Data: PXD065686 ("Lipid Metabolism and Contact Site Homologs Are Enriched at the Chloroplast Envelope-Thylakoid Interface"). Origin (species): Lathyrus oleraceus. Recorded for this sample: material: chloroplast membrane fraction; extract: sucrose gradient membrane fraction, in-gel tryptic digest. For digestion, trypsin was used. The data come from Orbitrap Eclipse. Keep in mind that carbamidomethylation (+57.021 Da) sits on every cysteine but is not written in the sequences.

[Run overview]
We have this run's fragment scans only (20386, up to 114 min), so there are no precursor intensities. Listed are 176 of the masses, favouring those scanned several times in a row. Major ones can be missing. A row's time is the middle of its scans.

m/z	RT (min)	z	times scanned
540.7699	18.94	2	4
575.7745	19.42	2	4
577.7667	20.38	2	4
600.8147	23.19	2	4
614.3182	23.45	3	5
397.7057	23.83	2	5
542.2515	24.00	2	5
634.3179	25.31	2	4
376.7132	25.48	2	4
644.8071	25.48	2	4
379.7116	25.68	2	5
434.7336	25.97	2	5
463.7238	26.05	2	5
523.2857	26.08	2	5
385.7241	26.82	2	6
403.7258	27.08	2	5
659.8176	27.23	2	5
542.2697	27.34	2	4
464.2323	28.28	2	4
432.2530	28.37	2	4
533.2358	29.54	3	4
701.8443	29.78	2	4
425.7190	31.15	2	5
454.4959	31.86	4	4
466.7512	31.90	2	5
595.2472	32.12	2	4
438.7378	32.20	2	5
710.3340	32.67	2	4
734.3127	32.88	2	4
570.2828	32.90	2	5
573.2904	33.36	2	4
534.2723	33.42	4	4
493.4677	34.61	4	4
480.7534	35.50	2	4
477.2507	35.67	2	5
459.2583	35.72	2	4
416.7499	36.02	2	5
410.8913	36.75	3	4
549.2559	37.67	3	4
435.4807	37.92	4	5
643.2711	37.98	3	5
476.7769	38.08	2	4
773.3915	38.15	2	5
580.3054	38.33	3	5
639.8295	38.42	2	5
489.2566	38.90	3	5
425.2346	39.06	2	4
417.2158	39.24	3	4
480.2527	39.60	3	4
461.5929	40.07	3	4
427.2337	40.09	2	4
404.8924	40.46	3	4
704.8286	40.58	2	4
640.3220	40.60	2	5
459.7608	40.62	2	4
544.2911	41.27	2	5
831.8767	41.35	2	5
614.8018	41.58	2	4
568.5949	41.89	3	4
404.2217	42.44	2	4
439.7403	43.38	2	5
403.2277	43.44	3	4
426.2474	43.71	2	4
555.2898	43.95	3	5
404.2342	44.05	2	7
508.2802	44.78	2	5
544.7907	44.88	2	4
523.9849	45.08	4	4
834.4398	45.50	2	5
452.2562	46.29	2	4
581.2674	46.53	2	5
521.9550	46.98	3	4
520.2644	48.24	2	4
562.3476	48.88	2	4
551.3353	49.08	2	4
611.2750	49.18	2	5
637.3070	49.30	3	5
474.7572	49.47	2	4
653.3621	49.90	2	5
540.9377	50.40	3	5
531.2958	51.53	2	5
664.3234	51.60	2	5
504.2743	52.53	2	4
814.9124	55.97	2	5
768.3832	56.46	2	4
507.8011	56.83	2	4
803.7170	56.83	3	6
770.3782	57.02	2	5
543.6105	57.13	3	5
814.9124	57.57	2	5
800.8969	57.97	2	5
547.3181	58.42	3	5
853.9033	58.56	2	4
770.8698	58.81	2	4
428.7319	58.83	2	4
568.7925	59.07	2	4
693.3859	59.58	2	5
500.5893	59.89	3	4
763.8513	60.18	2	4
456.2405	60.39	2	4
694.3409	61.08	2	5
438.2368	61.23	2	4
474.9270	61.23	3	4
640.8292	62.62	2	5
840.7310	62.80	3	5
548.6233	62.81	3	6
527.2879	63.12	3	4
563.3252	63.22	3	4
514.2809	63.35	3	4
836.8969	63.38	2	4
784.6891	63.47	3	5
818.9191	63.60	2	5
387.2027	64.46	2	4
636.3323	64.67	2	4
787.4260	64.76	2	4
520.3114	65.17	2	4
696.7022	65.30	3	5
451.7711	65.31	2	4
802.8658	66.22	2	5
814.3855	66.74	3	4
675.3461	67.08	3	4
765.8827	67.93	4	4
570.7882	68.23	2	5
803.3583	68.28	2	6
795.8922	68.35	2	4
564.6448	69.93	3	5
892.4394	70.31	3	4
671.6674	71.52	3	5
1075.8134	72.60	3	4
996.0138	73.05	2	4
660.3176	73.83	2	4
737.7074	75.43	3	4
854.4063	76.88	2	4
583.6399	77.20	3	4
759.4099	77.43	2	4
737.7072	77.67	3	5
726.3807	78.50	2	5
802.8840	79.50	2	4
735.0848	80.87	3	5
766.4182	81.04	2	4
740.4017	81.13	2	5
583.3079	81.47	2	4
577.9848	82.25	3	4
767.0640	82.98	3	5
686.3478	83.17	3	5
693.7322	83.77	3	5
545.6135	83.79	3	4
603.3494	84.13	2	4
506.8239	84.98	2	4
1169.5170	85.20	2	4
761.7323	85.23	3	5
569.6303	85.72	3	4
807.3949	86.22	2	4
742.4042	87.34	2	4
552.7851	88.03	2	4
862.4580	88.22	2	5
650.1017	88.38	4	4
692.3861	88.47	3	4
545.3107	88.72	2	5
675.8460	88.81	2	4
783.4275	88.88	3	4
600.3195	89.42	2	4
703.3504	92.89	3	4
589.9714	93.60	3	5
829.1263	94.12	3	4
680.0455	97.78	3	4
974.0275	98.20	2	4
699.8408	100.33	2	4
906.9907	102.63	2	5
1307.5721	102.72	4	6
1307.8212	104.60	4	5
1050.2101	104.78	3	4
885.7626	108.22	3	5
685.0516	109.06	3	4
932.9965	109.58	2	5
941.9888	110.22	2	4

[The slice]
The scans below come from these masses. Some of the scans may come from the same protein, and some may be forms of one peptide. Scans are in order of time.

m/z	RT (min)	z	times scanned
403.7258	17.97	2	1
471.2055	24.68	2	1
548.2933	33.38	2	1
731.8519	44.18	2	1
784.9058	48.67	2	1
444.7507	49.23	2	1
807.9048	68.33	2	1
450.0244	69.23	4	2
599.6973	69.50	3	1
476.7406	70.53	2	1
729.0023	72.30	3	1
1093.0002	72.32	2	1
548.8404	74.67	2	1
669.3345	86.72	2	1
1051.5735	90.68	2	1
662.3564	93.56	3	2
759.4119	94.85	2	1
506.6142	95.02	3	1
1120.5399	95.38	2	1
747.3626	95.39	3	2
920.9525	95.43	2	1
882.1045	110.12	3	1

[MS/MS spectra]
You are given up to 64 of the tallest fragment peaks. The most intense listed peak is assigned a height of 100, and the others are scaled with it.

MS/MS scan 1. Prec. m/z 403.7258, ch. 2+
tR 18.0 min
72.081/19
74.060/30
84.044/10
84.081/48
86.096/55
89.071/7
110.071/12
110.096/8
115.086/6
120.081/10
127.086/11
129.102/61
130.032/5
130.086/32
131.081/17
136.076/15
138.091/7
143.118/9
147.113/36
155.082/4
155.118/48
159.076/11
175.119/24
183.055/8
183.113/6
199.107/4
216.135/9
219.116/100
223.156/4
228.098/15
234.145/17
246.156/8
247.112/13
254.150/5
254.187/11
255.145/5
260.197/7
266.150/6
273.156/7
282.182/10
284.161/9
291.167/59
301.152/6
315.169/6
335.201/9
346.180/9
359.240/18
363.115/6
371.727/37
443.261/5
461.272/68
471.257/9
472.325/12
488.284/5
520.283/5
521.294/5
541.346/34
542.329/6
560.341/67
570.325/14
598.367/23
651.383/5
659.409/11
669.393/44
Candidates:
1. M[Oxidation]VVGIGSK, probability 99%
From: Mitochondrial adenine nucleotide transporter BTL1 (KIW84_076869, A0A9D5A422)
Annotated peaks:
219.116,a2
461.272,y5
560.341,y6
129.102,y1-H2O
291.167,y3
86.096,Imm-L/I
84.081,Imm-K-NH3
371.727,parent-CH4SO²⁺
147.113,y1
130.086,y1-NH3
72.081,Imm-V
234.145,y2
247.112,b2
659.409,y7
282.182,b3-CH4SO
346.180,b3
216.135,y2-H2O
273.156,y3-H2O
542.329,y6-H2O
183.113,b2-CH4SO
315.169,internal GIGS
443.261,y5-H2O

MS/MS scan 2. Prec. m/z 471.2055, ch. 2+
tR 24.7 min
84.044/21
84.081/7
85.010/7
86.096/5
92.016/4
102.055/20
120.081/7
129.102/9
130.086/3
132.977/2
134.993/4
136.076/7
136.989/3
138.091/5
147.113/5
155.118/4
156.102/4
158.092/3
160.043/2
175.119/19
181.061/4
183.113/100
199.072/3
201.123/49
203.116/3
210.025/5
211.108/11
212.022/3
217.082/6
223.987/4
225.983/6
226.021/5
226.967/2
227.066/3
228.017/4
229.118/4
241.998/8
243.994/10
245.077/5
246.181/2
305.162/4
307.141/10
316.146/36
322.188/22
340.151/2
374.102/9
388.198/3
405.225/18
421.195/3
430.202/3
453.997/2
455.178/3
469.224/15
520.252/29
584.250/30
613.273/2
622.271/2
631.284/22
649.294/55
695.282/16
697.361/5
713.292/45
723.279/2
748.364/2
Candidates:
1. EVEDM[Oxidation]FR, probability 99%
From: Protein translocase subunit SecA (KIW84_052581, A0A9D5AFF7)
Annotated peaks:
649.294,y5-CH4SO
201.123,a2
713.292,y5
584.250,y4
520.252,y4-CH4SO
322.188,y2
84.044,Imm-E-H2O
102.055,a1
175.119,y1
405.225,y3-CH4SO
695.282,y5-H2O
469.224,y3
211.108,b2-H2O
120.081,Imm-F
229.118,b2
305.162,y2-NH3
455.178,b4-H2O
158.092,y1-NH3
748.364,y6-CH4SO
340.151,b3-H2O

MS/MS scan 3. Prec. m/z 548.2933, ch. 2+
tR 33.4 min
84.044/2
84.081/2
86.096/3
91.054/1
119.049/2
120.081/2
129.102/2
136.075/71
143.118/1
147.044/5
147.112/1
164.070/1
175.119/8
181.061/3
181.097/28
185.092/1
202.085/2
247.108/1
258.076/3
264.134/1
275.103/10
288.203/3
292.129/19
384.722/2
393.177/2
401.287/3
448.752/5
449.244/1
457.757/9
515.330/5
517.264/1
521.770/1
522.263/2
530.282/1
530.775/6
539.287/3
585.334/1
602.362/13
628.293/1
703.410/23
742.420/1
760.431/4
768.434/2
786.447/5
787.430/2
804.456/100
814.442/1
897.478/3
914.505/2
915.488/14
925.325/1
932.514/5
Candidates:
1. YQTTSNLLR, probability 99%
From: Protein translocase subunit SecA (KIW84_052581, A0A9D5AFF7)
Annotated peaks:
804.456,y7
136.075,Imm-Y
703.410,y6
292.129,b2
915.488,y8-NH3
602.362,y5
275.103,b2-NH3
457.757,y8-H2O²⁺
175.119,y1
932.514,y8
786.447,y7-H2O
515.330,y4
288.203,y2
86.096,Imm-L/I
401.287,y3
539.287,parent-H2O²⁺
914.505,y8-H2O
393.177,b3
84.044,Imm-Q-NH3
787.430,y7-NH3
264.134,a2
585.334,y5-NH3

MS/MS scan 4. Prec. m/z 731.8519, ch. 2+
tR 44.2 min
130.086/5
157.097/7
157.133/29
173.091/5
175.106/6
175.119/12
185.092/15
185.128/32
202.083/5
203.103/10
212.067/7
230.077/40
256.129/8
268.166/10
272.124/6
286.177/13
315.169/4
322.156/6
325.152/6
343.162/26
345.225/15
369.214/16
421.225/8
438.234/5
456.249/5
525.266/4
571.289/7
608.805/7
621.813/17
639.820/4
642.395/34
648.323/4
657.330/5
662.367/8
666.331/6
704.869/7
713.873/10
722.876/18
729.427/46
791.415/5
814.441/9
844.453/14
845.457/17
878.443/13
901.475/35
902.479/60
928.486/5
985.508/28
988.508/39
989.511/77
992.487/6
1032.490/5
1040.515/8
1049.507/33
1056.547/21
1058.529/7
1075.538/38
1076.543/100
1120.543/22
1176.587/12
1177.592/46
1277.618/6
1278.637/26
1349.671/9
Candidates:
1. DNLAGNSEQLVM[Oxidation]R, probability 99%
From: Protein translocase subunit SecA (KIW84_052581, A0A9D5AFF7)
Annotated peaks:
230.077,b2
1049.507,y9
985.508,y9-CH4SO
343.162,b3
1120.543,y10
1056.547,y10-CH4SO
878.443,y7
175.119,y1
814.441,y7-CH4SO
662.367,y5
421.225,y3
608.805,y11-NH3²⁺
212.067,b2-H2O
992.487,y8
322.156,y2
325.152,b3-H2O
928.486,y8-CH4SO
791.415,y6
1032.490,y9-NH3
202.083,a2
315.169,a3
Apparently also in the isolation window: IATTSSGDSPSLGIR/2 at m/z 731.38, with b2 185.128, b3 286.177, y3 345.225, y6 642.395, y7 729.427, y8 844.453, y9 901.475, y10 988.508, y11 1075.538, y12 1176.587

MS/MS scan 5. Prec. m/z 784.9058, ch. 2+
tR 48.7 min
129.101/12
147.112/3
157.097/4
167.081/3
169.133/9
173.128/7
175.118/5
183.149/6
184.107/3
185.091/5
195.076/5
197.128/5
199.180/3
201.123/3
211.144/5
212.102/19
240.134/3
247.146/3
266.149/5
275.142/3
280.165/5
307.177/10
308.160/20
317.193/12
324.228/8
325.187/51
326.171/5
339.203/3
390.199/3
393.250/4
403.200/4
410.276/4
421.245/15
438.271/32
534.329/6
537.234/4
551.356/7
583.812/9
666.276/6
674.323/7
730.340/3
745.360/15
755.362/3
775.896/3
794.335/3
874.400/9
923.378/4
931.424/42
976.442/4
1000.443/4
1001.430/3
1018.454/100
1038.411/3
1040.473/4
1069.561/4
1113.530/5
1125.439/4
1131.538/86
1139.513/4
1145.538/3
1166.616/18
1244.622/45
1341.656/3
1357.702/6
Candidates:
1. NPLLISGEANQDAAR, probability 99%
From: Protein translocase subunit SecA (KIW84_052581, A0A9D5AFF7)
Annotated peaks:
1018.454,y10
1131.538,y11
325.187,b3
1244.622,y12
931.424,y9
438.271,b4
308.160,b3-NH3
212.102,b2
745.360,y7
421.245,b4-NH3
317.193,y3
307.177,b3-H2O
874.400,y8
324.228,internal PLL
173.128,internal IS-CO
674.323,y6
551.356,b5
534.329,b5-NH3
1357.702,y13
183.149,internal PL-CO
175.118,y1
195.076,b2-NH3
211.144,internal PL
1113.530,y11-H2O
410.276,a4
1000.443,y10-H2O
201.123,internal IS
775.896,parent-H2O²⁺
1001.430,y10-NH3
184.107,a2

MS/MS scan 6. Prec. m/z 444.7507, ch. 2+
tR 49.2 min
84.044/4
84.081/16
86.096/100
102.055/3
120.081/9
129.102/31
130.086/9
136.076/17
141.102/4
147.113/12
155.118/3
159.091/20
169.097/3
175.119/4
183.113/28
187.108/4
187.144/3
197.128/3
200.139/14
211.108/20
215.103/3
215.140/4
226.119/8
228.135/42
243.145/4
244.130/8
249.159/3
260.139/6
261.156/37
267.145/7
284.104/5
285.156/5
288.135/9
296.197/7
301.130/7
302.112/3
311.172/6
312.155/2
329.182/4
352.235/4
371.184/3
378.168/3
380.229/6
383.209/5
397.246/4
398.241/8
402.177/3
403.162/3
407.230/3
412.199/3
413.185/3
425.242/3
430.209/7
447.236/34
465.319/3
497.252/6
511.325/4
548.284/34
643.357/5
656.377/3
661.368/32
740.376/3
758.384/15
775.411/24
Candidates:
1. LNLTWNK, probability 99%
From: Thioredoxin domain-containing protein (KIW84_063695, A0A9D4W8A5)
Annotated peaks:
86.096,Imm-L/I
228.135,b2
261.156,y2
447.236,y3
548.284,y4
661.368,y5
129.102,y1-H2O
775.411,y6
211.108,b2-NH3
159.091,Imm-W
84.081,Imm-K-NH3
758.384,y6-NH3
200.139,a2
147.113,y1
130.086,y1-NH3
288.135,internal TW
244.130,y2-NH3
430.209,y3-NH3
301.130,internal WN
311.172,internal NLT-H2O
260.139,internal TW-CO
643.357,y5-H2O
329.182,internal NLT
243.145,y2-H2O
215.140,internal LT
425.242,b4-NH3
197.128,internal LT-H2O
187.144,internal LT-CO
402.177,internal TWN

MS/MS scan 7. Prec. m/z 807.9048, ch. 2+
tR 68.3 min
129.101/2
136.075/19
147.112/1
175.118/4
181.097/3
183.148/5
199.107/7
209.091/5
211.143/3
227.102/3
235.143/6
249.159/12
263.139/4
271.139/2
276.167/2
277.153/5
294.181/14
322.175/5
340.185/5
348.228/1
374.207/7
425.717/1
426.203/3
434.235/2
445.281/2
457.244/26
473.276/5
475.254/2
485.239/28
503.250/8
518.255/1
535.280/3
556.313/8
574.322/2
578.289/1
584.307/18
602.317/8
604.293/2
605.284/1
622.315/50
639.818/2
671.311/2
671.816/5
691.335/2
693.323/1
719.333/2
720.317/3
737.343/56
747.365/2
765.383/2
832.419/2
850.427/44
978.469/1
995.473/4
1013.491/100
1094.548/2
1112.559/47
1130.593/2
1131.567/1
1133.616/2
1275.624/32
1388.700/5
Candidates:
1. EPIYVYIN[Deamidated]STGTTR, probability 99%
From: ATP-dependent Clp protease proteolytic subunit (KIW84_030541, A0A9D5AWC5)
Annotated peaks:
1013.491,y9
737.343,y7
622.315,y6
1112.559,y10
850.427,y8
1275.624,y11
485.239,b4-H2O
136.075,Imm-Y
584.307,b5-H2O
249.159,internal IY-CO
503.250,b4
602.317,b5
199.107,a2
374.207,internal PIY
235.143,internal YV-CO
322.175,b3-H2O
340.185,b3
1388.700,y12
473.276,internal PIYV
209.091,b2-H2O
183.148,internal PI-CO
277.153,internal IY
995.473,y9-H2O
263.139,internal YV
175.118,y1
720.317,y7-NH3
535.280,y5
227.102,b2
426.203,internal YVY
211.143,internal PI
719.333,y7-H2O
475.254,a4
747.365,b6-H2O
574.322,a5
765.383,b6
1094.548,y10-H2O
434.235,y4
276.167,y2
832.419,y8-H2O
518.255,y5-NH3
425.717,y8²⁺
605.284,y6-NH3

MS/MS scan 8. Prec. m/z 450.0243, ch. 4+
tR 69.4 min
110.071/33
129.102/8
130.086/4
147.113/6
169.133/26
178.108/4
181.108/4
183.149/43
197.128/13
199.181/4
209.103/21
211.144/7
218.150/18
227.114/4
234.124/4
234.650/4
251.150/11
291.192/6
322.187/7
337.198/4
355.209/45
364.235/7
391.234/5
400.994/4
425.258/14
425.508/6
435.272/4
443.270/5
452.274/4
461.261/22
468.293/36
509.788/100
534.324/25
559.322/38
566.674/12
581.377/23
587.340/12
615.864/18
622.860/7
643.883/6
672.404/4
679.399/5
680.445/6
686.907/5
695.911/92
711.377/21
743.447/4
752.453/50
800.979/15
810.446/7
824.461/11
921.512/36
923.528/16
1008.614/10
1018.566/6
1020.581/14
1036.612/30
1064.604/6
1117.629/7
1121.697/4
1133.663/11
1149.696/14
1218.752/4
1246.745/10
Candidates:
1. VPPIGLRPATDVLIHAK, probability 99%
From: ATP-dependent Clp protease proteolytic subunit (KIW84_030541, A0A9D5AWC5)
Annotated peaks:
695.911,y13²⁺
752.453,y14²⁺
355.209,y3
183.149,internal PI-CO
559.322,b11²⁺
468.293,y4
110.071,Imm-H
169.133,a2
534.324,y15³⁺
581.377,y5
209.103,internal HA
218.150,y2
800.979,y15²⁺
425.258,y16⁴⁺
197.128,b2
566.674,y16³⁺
251.150,internal IH
129.102,y1-H2O
322.187,internal IHA
1117.629,b11
364.235,internal LIH
211.144,internal PI
1064.604,y10
291.192,y5²⁺
680.445,y6
147.113,y1
425.508,y16⁴⁺ M+1
686.907,y13-H2O²⁺
337.198,y3-H2O
743.447,y14-H2O²⁺
181.108,internal HA-CO
234.650,y4²⁺
130.086,y1-NH3
400.994,y15⁴⁺
178.108,y3²⁺
435.272,internal LIHA

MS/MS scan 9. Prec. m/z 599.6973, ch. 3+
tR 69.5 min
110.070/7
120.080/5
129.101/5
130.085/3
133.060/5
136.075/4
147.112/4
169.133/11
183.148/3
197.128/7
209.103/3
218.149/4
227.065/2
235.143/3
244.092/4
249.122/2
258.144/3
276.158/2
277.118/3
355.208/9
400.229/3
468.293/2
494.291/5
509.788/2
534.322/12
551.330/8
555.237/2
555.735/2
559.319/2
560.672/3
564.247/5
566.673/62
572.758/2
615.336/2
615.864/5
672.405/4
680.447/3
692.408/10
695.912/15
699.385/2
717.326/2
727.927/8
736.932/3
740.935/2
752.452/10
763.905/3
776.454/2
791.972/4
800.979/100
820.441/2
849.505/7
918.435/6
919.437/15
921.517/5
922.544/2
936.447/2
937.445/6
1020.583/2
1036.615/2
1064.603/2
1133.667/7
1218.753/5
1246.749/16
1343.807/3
Same neutral mass as scan 8, at another charge and at about the same time. Recurring here: that scan's y4, y6, y10, y13²⁺, y14²⁺, y15²⁺, y15³⁺ and y16³⁺.
Candidates:
1. VPPIGLRPATDVLIHAK, probability 99%
From: ATP-dependent Clp protease proteolytic subunit (KIW84_030541, A0A9D5AWC5)
Annotated peaks:
800.979,y15²⁺
566.673,y16³⁺
695.912,y13²⁺
534.322,y15³⁺
169.133,a2
752.452,y14²⁺
355.208,y3
110.070,Imm-H
197.128,b2
849.505,y16²⁺
129.101,y1-H2O
218.149,y2
791.972,y15-H2O²⁺
147.112,y1
130.085,y1-NH3
209.103,internal HA
680.447,y6
468.293,y4
559.319,b11²⁺
1064.603,y10

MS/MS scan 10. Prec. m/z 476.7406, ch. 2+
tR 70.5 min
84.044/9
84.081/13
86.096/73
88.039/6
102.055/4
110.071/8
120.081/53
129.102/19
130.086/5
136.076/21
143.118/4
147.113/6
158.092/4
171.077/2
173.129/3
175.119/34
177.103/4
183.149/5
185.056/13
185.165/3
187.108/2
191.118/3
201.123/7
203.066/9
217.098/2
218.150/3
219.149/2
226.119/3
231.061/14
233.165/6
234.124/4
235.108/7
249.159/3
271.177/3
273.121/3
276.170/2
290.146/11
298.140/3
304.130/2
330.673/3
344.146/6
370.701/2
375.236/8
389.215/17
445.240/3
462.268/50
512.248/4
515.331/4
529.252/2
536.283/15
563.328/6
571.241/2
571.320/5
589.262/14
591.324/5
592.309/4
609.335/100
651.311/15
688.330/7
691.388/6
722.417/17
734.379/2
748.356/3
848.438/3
Candidates:
1. DDIFSSLR, probability 99%
From: J domain-containing protein (KIW84_076706, A0A9D5A1I4)
Annotated peaks:
609.335,y5
86.096,Imm-L/I
120.081,Imm-F
462.268,y4
175.119,y1
722.417,y6
231.061,b2
203.066,a2
375.236,y3
235.108,internal FS
201.123,internal SL
88.039,a1
344.146,b3
591.324,y5-H2O
158.092,y1-NH3
592.309,y5-NH3
173.129,internal SL-CO
271.177,y2-NH3
445.240,y4-NH3
217.098,internal FS-H2O

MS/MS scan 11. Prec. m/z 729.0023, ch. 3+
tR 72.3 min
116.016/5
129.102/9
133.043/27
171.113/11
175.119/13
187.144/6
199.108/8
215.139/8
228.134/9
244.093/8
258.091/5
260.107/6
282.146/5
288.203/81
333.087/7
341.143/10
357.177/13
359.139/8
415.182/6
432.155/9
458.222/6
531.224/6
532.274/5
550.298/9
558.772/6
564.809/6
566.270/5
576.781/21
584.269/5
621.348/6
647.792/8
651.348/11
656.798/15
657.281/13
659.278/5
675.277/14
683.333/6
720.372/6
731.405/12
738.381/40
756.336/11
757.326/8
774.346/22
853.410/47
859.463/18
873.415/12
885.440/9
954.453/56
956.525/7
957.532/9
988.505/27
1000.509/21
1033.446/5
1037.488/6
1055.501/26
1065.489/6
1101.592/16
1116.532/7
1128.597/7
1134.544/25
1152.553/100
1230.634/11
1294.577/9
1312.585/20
Candidates:
1. LTQDGCVVCPTTDSTFDLR, probability 99%
From: Rieske domain-containing protein (KIW84_025467, A0A9D5BDL3)
Annotated peaks:
1152.553,y10
288.203,y2
954.453,y8
853.410,y7
738.381,y6
133.043,Imm-C(cam)
1055.501,y9
1134.544,y10-H2O
774.346,b7
576.781,y10²⁺
1312.585,y11
656.798,y11²⁺
675.277,b6
175.119,y1
873.415,b8
651.348,y5
171.113,internal PT-CO
756.336,b7-H2O
1294.577,y11-H2O
550.298,y4
432.155,internal DGCV
244.093,internal QD
199.108,internal PT
647.792,y11-H2O²⁺
215.139,b2
757.326,b7-NH3
359.139,internal CPT
333.087,internal DGC
720.372,y6-H2O
1037.488,y9-H2O
187.144,a2
260.107,internal CV
415.182,internal PTTD
458.222,b4
258.091,internal CP
1033.446,b9

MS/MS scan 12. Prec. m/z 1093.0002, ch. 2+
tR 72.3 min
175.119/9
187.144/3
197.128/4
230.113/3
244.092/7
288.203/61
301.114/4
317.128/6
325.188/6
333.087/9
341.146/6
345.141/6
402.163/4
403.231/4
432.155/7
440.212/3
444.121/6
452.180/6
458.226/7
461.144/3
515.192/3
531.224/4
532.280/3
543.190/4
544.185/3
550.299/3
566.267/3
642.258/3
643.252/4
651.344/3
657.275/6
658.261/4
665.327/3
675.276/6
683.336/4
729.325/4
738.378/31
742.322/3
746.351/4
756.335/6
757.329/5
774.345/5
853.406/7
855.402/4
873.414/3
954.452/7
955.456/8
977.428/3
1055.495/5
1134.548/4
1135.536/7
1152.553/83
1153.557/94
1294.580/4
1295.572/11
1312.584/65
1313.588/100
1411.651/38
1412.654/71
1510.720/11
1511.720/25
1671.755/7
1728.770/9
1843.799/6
The same neutral mass as scan 11, in a different charge state and at about the same time. Shared peaks include that scan's y4, y5, y6, y7, y8, y9, y10 and y11.
Candidates:
1. LTQDGCVVCPTTDSTFDLR, probability 99%
From: Rieske domain-containing protein (KIW84_025467, A0A9D5BDL3)
Annotated peaks:
1313.588,y11 M+1
1153.557,y10 M+1
1152.553,y10
1312.584,y11
288.203,y2
1411.651,y12
738.378,y6
1510.720,y13
175.119,y1
333.087,internal DGC
955.456,y8 M+1
244.092,internal QD
853.406,y7
1135.536,y10-NH3
432.155,internal DGCV
954.452,y8
458.226,b4
756.335,b7-H2O
675.276,b6
325.188,b3-H2O
345.141,internal TQD
317.128,internal GCV
774.345,b7
1055.495,y9
1294.580,y11-H2O
746.351,a7
855.402,b8-H2O
301.114,internal QDG
197.128,b2-H2O
402.163,internal TQDG
403.231,y3
1134.548,y10-H2O
461.144,internal QDGC
230.113,internal TQ
651.344,y5
977.428,y17-NH3²⁺
187.144,a2
440.212,b4-H2O
550.299,y4
873.414,b8

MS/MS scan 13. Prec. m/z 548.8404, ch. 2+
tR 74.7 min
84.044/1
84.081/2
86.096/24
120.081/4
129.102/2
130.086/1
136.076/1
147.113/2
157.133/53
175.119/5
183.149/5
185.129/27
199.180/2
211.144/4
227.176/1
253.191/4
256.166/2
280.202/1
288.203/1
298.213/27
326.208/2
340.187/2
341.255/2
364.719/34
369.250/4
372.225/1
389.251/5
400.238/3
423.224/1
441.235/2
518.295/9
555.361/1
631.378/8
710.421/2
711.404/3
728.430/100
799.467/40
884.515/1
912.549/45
Candidates:
1. AILAPLETIR, probability 99%
From: Mitochondrial adenine nucleotide transporter BTL1 (KIW84_076869, A0A9D5A422)
Annotated peaks:
728.430,y6
157.133,a2
912.549,y8
799.467,y7
364.719,y6²⁺
298.213,b3
185.129,b2
86.096,Imm-L/I
518.295,y4
631.378,y5
175.119,y1
183.149,internal PL-CO
389.251,y3
211.144,internal PL
369.250,b4
400.238,y7²⁺
711.404,y6-NH3
340.187,internal PLE
341.255,a4
441.235,internal PLET
199.180,internal IL-CO
710.421,y6-H2O
227.176,internal IL
84.044,Imm-E-H2O
372.225,y3-NH3
280.202,b3-H2O
288.203,y2

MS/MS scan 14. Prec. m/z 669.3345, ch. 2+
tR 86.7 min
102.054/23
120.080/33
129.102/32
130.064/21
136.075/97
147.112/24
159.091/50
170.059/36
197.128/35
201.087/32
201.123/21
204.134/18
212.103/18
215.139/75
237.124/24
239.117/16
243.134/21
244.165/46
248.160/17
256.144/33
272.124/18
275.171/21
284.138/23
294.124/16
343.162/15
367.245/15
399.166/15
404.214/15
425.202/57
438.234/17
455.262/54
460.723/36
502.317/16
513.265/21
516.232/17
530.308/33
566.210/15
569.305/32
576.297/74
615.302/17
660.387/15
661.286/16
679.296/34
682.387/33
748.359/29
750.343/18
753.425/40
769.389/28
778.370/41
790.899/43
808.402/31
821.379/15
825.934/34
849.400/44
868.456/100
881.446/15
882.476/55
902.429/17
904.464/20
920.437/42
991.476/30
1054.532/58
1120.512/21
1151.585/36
Candidates:
1. WPWDALNPNPK, probability 99%
From: Thioredoxin domain-containing protein (KIW84_063695, A0A9D4W8A5)
Annotated peaks:
868.456,y8
576.297,y10²⁺
1054.532,y9
455.262,y4
159.091,Imm-W
244.165,y2
753.425,y7
1151.585,y10
256.144,a2
682.387,y6
569.305,y5
129.102,y1-H2O
147.112,y1
284.138,b2
438.234,y4-NH3
399.166,internal PWD

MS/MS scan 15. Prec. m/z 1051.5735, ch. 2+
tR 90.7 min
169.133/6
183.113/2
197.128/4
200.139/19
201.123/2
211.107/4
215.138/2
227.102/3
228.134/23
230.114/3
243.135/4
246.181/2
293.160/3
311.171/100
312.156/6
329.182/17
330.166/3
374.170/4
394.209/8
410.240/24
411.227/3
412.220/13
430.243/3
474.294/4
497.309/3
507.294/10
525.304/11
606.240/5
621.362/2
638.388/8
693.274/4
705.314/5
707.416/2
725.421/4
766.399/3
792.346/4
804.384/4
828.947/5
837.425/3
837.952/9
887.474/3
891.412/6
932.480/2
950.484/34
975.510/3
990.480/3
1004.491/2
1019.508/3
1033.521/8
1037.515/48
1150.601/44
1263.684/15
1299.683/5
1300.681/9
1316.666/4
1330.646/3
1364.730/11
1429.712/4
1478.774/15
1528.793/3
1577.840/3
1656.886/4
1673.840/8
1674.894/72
Candidates:
1. NLTVPVNTIISPSYEEVVK, probability 99%
From: J domain-containing protein (KIW84_076706, A0A9D5A1I4)
Annotated peaks:
311.171,b3-H2O
1674.894,y15
1037.515,y9
1150.601,y10
950.484,y8
410.240,b4-H2O
228.134,b2
200.139,a2
329.182,b3
1263.684,y11
1478.774,y13
412.220,internal PVNT
525.304,b5
1364.730,y12
507.294,b5-H2O
837.952,y15²⁺
638.388,internal PVNTII
312.156,b3-NH3
169.133,internal VP-CO
705.314,internal PSYEEV
828.947,y15-H2O²⁺
606.240,internal PSYEE
1656.886,y15-H2O
474.294,y4
197.128,internal VP
211.107,b2-NH3
497.309,a5
1577.840,y14
1019.508,y9-H2O
411.227,b4-NH3
766.399,y6
215.138,internal LT
183.113,internal TV-H2O
201.123,internal TV
246.181,y2
932.480,y8-H2O

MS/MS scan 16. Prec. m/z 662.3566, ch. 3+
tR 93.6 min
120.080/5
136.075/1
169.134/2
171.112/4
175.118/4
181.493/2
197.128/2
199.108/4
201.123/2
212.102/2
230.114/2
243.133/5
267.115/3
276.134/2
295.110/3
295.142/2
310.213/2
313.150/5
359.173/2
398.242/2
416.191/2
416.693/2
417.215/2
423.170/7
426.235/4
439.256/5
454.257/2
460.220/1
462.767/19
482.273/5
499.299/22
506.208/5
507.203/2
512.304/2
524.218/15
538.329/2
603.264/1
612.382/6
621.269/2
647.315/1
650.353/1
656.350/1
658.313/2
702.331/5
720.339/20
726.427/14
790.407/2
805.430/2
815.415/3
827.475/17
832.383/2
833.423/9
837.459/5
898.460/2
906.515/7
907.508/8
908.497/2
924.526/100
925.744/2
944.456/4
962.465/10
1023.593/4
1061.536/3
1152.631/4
Candidates:
1. M[Oxidation]FQTPVIEVPTNLPNIR, probability 99%
From: Protein translocase subunit SecA (KIW84_052581, A0A9D5AFF7)
Annotated peaks:
924.526,y8
499.299,y4
720.339,b6
462.767,y8²⁺
827.475,y7
524.218,b4
726.427,y6
962.465,b8
833.423,b7
907.508,y8-NH3
906.515,y8-H2O
423.170,b3
612.382,y5
243.133,internal IE
313.150,internal PTN
439.256,internal PVIE
120.080,Imm-F
702.331,b6-H2O
837.459,y15-NH3²⁺
482.273,y4-NH3
506.208,b4-H2O
1023.593,y9
944.456,b8-H2O
171.112,internal TP-CO
426.235,internal QTPV
1152.631,y10
175.118,y1
199.108,internal TP
815.415,b7-H2O
267.115,a2
295.110,b2
1061.536,b9
212.102,internal PN
621.269,b5
197.128,internal PV
169.134,internal PV-CO
310.213,internal PVI
295.142,internal PTN-H2O
454.257,y8-NH3²⁺
512.304,y9²⁺
805.430,a7
359.173,b3-CH4SO
276.134,internal FQ
230.114,internal QT
603.264,b5-H2O
460.220,b4-CH4SO
656.350,parent-H2O³⁺

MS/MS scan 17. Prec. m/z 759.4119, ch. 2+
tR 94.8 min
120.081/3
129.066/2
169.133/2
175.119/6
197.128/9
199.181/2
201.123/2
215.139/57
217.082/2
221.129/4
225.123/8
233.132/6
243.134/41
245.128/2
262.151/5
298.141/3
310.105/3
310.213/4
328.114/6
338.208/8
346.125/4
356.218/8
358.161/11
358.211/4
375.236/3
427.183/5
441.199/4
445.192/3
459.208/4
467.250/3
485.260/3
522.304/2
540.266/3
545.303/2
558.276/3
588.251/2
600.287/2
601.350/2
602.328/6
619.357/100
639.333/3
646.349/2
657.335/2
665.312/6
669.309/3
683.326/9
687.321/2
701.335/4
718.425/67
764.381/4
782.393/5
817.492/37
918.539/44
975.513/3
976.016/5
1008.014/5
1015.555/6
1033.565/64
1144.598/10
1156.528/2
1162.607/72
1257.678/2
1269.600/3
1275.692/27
Candidates:
1. EIIEDTVVPFLSR, probability 99%
From: Protein translocase subunit SecA (KIW84_052581, A0A9D5AFF7)
Annotated peaks:
619.357,y5
1162.607,y10
718.425,y6
1033.565,y9
215.139,a2
918.539,y8
243.134,b2
817.492,y7
1275.692,y11
358.161,internal IED
1144.598,y10-H2O
683.326,b6-H2O
197.128,internal VP
225.123,b2-H2O
338.208,b3-H2O
356.218,b3
1015.555,y9-H2O
328.114,internal EDT-H2O
175.119,y1
602.328,y5-NH3
782.393,b7-H2O
262.151,y2
701.335,b6
459.208,internal IEDT
358.211,y3-NH3
346.125,internal EDT
120.081,Imm-F
485.260,b4
445.192,internal EDTV
467.250,b4-H2O
375.236,y3
245.128,internal PF
1257.678,y11-H2O
169.133,internal VP-CO
522.304,y4
201.123,internal TV
600.287,b5
217.082,internal DT
601.350,y5-H2O

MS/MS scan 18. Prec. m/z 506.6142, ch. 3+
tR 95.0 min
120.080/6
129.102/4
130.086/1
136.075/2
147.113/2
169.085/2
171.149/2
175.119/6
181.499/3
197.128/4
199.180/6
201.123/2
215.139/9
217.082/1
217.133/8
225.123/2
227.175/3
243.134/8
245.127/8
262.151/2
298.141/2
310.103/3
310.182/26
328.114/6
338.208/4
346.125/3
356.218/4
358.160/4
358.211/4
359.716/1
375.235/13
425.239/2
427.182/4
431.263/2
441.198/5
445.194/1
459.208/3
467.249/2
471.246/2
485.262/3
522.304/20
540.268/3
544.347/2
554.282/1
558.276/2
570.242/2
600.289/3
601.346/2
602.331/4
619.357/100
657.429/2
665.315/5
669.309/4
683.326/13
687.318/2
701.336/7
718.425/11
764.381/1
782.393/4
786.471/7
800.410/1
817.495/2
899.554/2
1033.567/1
The same neutral mass as scan 17, in a different charge state and at about the same time. Recurring here: scan 17's y1, y2, y3, y4, y5, y6, y7 and y9.
Candidates:
1. EIIEDTVVPFLSR, probability 99%
From: Protein translocase subunit SecA (KIW84_052581, A0A9D5AFF7)
Annotated peaks:
619.357,y5
310.182,y5²⁺
522.304,y4
375.235,y3
683.326,b6-H2O
718.425,y6
215.139,a2
245.127,y2-NH3
243.134,b2
701.336,b6
199.180,internal II-CO
328.114,internal EDT-H2O
120.080,Imm-F
175.119,y1
358.211,y3-NH3
358.160,internal IED
197.128,internal VP
782.393,b7-H2O
356.218,b3
602.331,y5-NH3
338.208,b3-H2O
346.125,internal EDT
459.208,internal IEDT
227.175,internal II
600.289,b5
485.262,b4
201.123,internal TV
262.151,y2
601.346,y5-H2O
467.249,b4-H2O
471.246,internal IIED
225.123,b2-H2O
817.495,y7
800.410,b7
359.716,y6²⁺
1033.567,y9
445.194,internal EDTV
217.082,internal DT

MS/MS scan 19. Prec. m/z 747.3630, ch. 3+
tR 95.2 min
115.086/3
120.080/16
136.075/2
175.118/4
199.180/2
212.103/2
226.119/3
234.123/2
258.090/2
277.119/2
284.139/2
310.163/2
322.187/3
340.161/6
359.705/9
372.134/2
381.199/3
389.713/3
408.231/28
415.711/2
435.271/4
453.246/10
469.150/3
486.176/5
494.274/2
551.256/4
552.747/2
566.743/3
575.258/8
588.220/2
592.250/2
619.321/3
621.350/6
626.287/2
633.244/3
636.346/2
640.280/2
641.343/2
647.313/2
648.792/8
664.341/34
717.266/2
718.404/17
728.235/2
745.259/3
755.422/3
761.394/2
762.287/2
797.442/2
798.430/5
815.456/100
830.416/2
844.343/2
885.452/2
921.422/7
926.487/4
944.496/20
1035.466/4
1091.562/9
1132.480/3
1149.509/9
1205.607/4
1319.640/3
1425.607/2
Candidates:
1. IPQNPNPCNNFEPPWLFR, probability 98%
From: Thioredoxin domain-containing protein (KIW84_063695, A0A9D4W8A5)
Annotated peaks:
815.456,y6
664.341,b6
408.231,y6²⁺
944.496,y7
718.404,y5
120.080,Imm-F
453.246,b4
1149.509,b10
359.705,y5²⁺
1091.562,y8
921.422,b8
340.161,internal PQN
621.350,y4
798.430,y6-NH3
486.176,internal NPCN
435.271,y3
175.118,y1
551.256,internal PQNPN
926.487,y7-H2O
1035.466,b9
1205.607,y9
1132.480,b10-NH3
226.119,internal PQ
633.244,internal PCNNF
322.187,y2
1425.607,b12
372.134,internal NPC
761.394,b7
277.119,internal FE
636.346,a6
258.090,internal PC
647.313,b6-NH3
284.139,internal PW
762.287,internal PCNNFE
212.103,internal NP
494.274,internal PPWL
641.343,internal PPWLF

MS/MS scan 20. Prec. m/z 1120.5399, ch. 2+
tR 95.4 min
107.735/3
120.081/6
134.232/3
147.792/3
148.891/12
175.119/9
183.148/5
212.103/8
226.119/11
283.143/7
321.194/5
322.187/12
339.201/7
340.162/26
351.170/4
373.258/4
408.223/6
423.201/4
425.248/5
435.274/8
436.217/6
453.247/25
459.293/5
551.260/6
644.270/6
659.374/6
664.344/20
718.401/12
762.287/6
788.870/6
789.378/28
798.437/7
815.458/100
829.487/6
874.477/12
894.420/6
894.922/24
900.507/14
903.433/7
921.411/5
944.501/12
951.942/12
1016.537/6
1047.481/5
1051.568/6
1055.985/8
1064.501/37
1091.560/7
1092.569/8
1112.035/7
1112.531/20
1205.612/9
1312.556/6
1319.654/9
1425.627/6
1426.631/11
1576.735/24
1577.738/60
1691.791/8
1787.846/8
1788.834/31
Same neutral mass as scan 19, in a different charge state and at about the same time. Recurring here: that scan's y1, y2, y3, y5, y6, y7, y8 and y9.
Candidates:
1. IPQNPNPCNNFEPPWLFR, probability 99%
From: Thioredoxin domain-containing protein (KIW84_063695, A0A9D4W8A5)
Annotated peaks:
815.458,y6
340.162,internal PQN
453.247,b4
1576.735,y12
664.344,b6
944.501,y7
322.187,y2
718.401,y5
226.119,internal PQ
1205.612,y9
1319.654,y10
175.119,y1
435.274,y3
212.103,internal NP
1787.846,y14
1092.569,y8 M+1
1112.035,parent-NH3²⁺
1091.560,y8
798.437,y6-NH3
339.201,b3
436.217,b4-NH3
788.870,y12²⁺
894.420,y14²⁺
120.081,Imm-F
551.260,internal PQNPN
1425.627,b12
762.287,internal PCNNFE
425.248,a4
921.411,b8
183.148,a2
321.194,b3-H2O
423.201,internal NPNP

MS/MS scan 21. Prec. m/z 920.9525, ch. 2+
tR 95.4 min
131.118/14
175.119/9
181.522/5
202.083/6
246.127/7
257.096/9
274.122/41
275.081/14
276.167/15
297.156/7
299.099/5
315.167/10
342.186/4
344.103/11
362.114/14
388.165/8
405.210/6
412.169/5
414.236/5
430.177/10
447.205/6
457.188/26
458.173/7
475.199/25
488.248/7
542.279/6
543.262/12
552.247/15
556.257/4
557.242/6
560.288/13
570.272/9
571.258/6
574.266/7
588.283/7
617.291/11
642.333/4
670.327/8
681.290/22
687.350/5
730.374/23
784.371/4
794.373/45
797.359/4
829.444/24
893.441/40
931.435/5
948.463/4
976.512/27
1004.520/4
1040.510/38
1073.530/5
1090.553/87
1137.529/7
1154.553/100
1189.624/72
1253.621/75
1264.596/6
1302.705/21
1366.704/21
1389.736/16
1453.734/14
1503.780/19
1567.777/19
Candidates:
1. LCNSLVNFVLEM[Oxidation]ETR, probability 99%
From: Thioredoxin domain-containing protein (KIW84_063695, A0A9D4W8A5)
Annotated peaks:
1154.553,y9
1090.553,y9-CH4SO
1253.621,y10
1189.624,y10-CH4SO
794.373,y6
274.122,b2
893.441,y7
1040.510,y8
976.512,y8-CH4SO
457.188,b4-H2O
475.199,b4
829.444,y7-CH4SO
730.374,y6-CH4SO
681.290,y5
1302.705,y11-CH4SO
1366.704,y11
1567.777,y13
1503.780,y13-CH4SO
1389.736,y12-CH4SO
276.167,y2
552.247,y4
362.114,internal CNS
1453.734,y12
275.081,internal CN
560.288,a5
344.103,internal CNS-H2O
617.291,y5-CH4SO
315.167,internal NSL
570.272,b5-H2O
175.119,y1
388.165,b3
670.327,b6-NH3
458.173,b4-NH3
588.283,b5
1137.529,y9-NH3
246.127,a2
488.248,y4-CH4SO
297.156,internal NSL-H2O
571.258,b5-NH3
202.083,internal NS
447.205,a4
405.210,y3
687.350,b6
414.236,internal NSLV
931.435,b8-NH3
948.463,b8
784.371,b7-NH3

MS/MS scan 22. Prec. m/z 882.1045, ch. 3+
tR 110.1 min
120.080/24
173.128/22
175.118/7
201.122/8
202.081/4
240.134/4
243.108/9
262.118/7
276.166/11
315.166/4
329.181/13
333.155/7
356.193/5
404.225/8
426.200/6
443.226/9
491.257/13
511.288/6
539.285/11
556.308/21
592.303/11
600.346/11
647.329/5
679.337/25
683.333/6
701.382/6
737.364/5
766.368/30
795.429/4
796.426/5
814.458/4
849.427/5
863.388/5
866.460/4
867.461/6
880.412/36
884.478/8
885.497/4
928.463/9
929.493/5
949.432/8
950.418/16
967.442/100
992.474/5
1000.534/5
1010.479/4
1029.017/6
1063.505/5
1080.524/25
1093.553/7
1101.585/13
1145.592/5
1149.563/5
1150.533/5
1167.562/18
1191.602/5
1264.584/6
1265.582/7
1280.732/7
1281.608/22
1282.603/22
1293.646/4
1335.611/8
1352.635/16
Candidates:
1. SLQNLGSLAFNFANSLSNSSTSQTR, probability 99%
From: Thioredoxin domain-containing protein (KIW84_063695, A0A9D4W8A5)
Annotated peaks:
967.442,y9
880.412,y8
766.368,y7
679.337,y6
1080.524,y10
120.080,Imm-F
1282.603,y12 M+1
173.128,a2
1281.608,y12
556.308,b5
1167.562,y11
1352.635,y13
950.418,y9-NH3
329.181,b3
491.257,y4
539.285,b5-NH3
276.166,y2
592.303,y5
443.226,b4
243.108,internal QN
1335.611,y13-NH3
949.432,y9-H2O
201.122,b2
404.225,y3
884.478,b9
175.118,y1
262.118,internal FN
333.155,internal AFN
1265.582,y12-NH3 M+1
1264.584,y12-NH3
426.200,b4-NH3
867.461,b9-NH3
683.333,b7-NH3
1150.533,y11-NH3
863.388,y8-NH3
1145.592,b11
1063.505,y10-NH3
356.193,internal LQN
795.429,b8-H2O
315.166,internal NSL
202.081,internal NS

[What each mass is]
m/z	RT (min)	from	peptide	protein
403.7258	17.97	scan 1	M[Oxidation]VVGIGSK	Mitochondrial adenine nucleotide transporter BTL1 (A0A9D5A422)
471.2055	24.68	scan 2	EVEDM[Oxidation]FR	Protein translocase subunit SecA (A0A9D5AFF7)
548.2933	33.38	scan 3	YQTTSNLLR	Protein translocase subunit SecA (A0A9D5AFF7)
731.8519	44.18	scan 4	DNLAGNSEQLVM[Oxidation]R	Protein translocase subunit SecA (A0A9D5AFF7)
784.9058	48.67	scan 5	NPLLISGEANQDAAR	Protein translocase subunit SecA (A0A9D5AFF7)
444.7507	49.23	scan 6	LNLTWNK	Thioredoxin domain-containing protein (A0A9D4W8A5)
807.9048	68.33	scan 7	EPIYVYIN[Deamidated]STGTTR	ATP-dependent Clp protease proteolytic subunit (A0A9D5AWC5)
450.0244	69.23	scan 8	VPPIGLRPATDVLIHAK	ATP-dependent Clp protease proteolytic subunit (A0A9D5AWC5)
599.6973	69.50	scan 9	VPPIGLRPATDVLIHAK	ATP-dependent Clp protease proteolytic subunit (A0A9D5AWC5)
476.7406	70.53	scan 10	DDIFSSLR	J domain-containing protein (A0A9D5A1I4)
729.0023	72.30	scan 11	LTQDGCVVCPTTDSTFDLR	Rieske domain-containing protein (A0A9D5BDL3)
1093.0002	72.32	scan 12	LTQDGCVVCPTTDSTFDLR	Rieske domain-containing protein (A0A9D5BDL3)
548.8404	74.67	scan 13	AILAPLETIR	Mitochondrial adenine nucleotide transporter BTL1 (A0A9D5A422)
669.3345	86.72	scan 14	WPWDALNPNPK	Thioredoxin domain-containing protein (A0A9D4W8A5)
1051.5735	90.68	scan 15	NLTVPVNTIISPSYEEVVK	J domain-containing protein (A0A9D5A1I4)
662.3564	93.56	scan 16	M[Oxidation]FQTPVIEVPTNLPNIR	Protein translocase subunit SecA (A0A9D5AFF7)
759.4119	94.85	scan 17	EIIEDTVVPFLSR	Protein translocase subunit SecA (A0A9D5AFF7)
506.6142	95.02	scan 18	EIIEDTVVPFLSR	Protein translocase subunit SecA (A0A9D5AFF7)
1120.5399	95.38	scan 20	IPQNPNPCNNFEPPWLFR	Thioredoxin domain-containing protein (A0A9D4W8A5)
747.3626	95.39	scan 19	IPQNPNPCNNFEPPWLFR	Thioredoxin domain-containing protein (A0A9D4W8A5)
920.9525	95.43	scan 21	LCNSLVNFVLEM[Oxidation]ETR	Thioredoxin domain-containing protein (A0A9D4W8A5)
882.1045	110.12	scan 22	SLQNLGSLAFNFANSLSNSSTSQTR	Thioredoxin domain-containing protein (A0A9D4W8A5)

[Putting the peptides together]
- Scans 1 and 13: 2 peptides of Mitochondrial adenine nucleotide transporter BTL1 (KIW84_076869, A0A9D5A422). These scans cover residues 72-81 and 84-91 of its 355 residues.
- Scans 2, 3, 4, 5, 16, 17 and 18: 6 peptides of Protein translocase subunit SecA (KIW84_052581, A0A9D5AFF7). These scans cover residues 296-308, 331-345, 495-511, 532-538, 618-630 and 984-992 of its 1099 residues.
- Scans 6, 14, 19, 20, 21 and 22: 5 peptides of Thioredoxin domain-containing protein (KIW84_063695, A0A9D4W8A5). These scans cover residues 34-44, 53-95, 104-110 and 150-164 of its 235 residues.
- Scans 7, 8 and 9: 2 peptides of ATP-dependent Clp protease proteolytic subunit (KIW84_030541, A0A9D5AWC5). These scans cover residues 156-169 and 234-250 of its 329 residues.
- Scans 10 and 15: 2 peptides of J domain-containing protein (KIW84_076706, A0A9D5A1I4). These scans cover residues 143-150 and 283-301 of its 342 residues.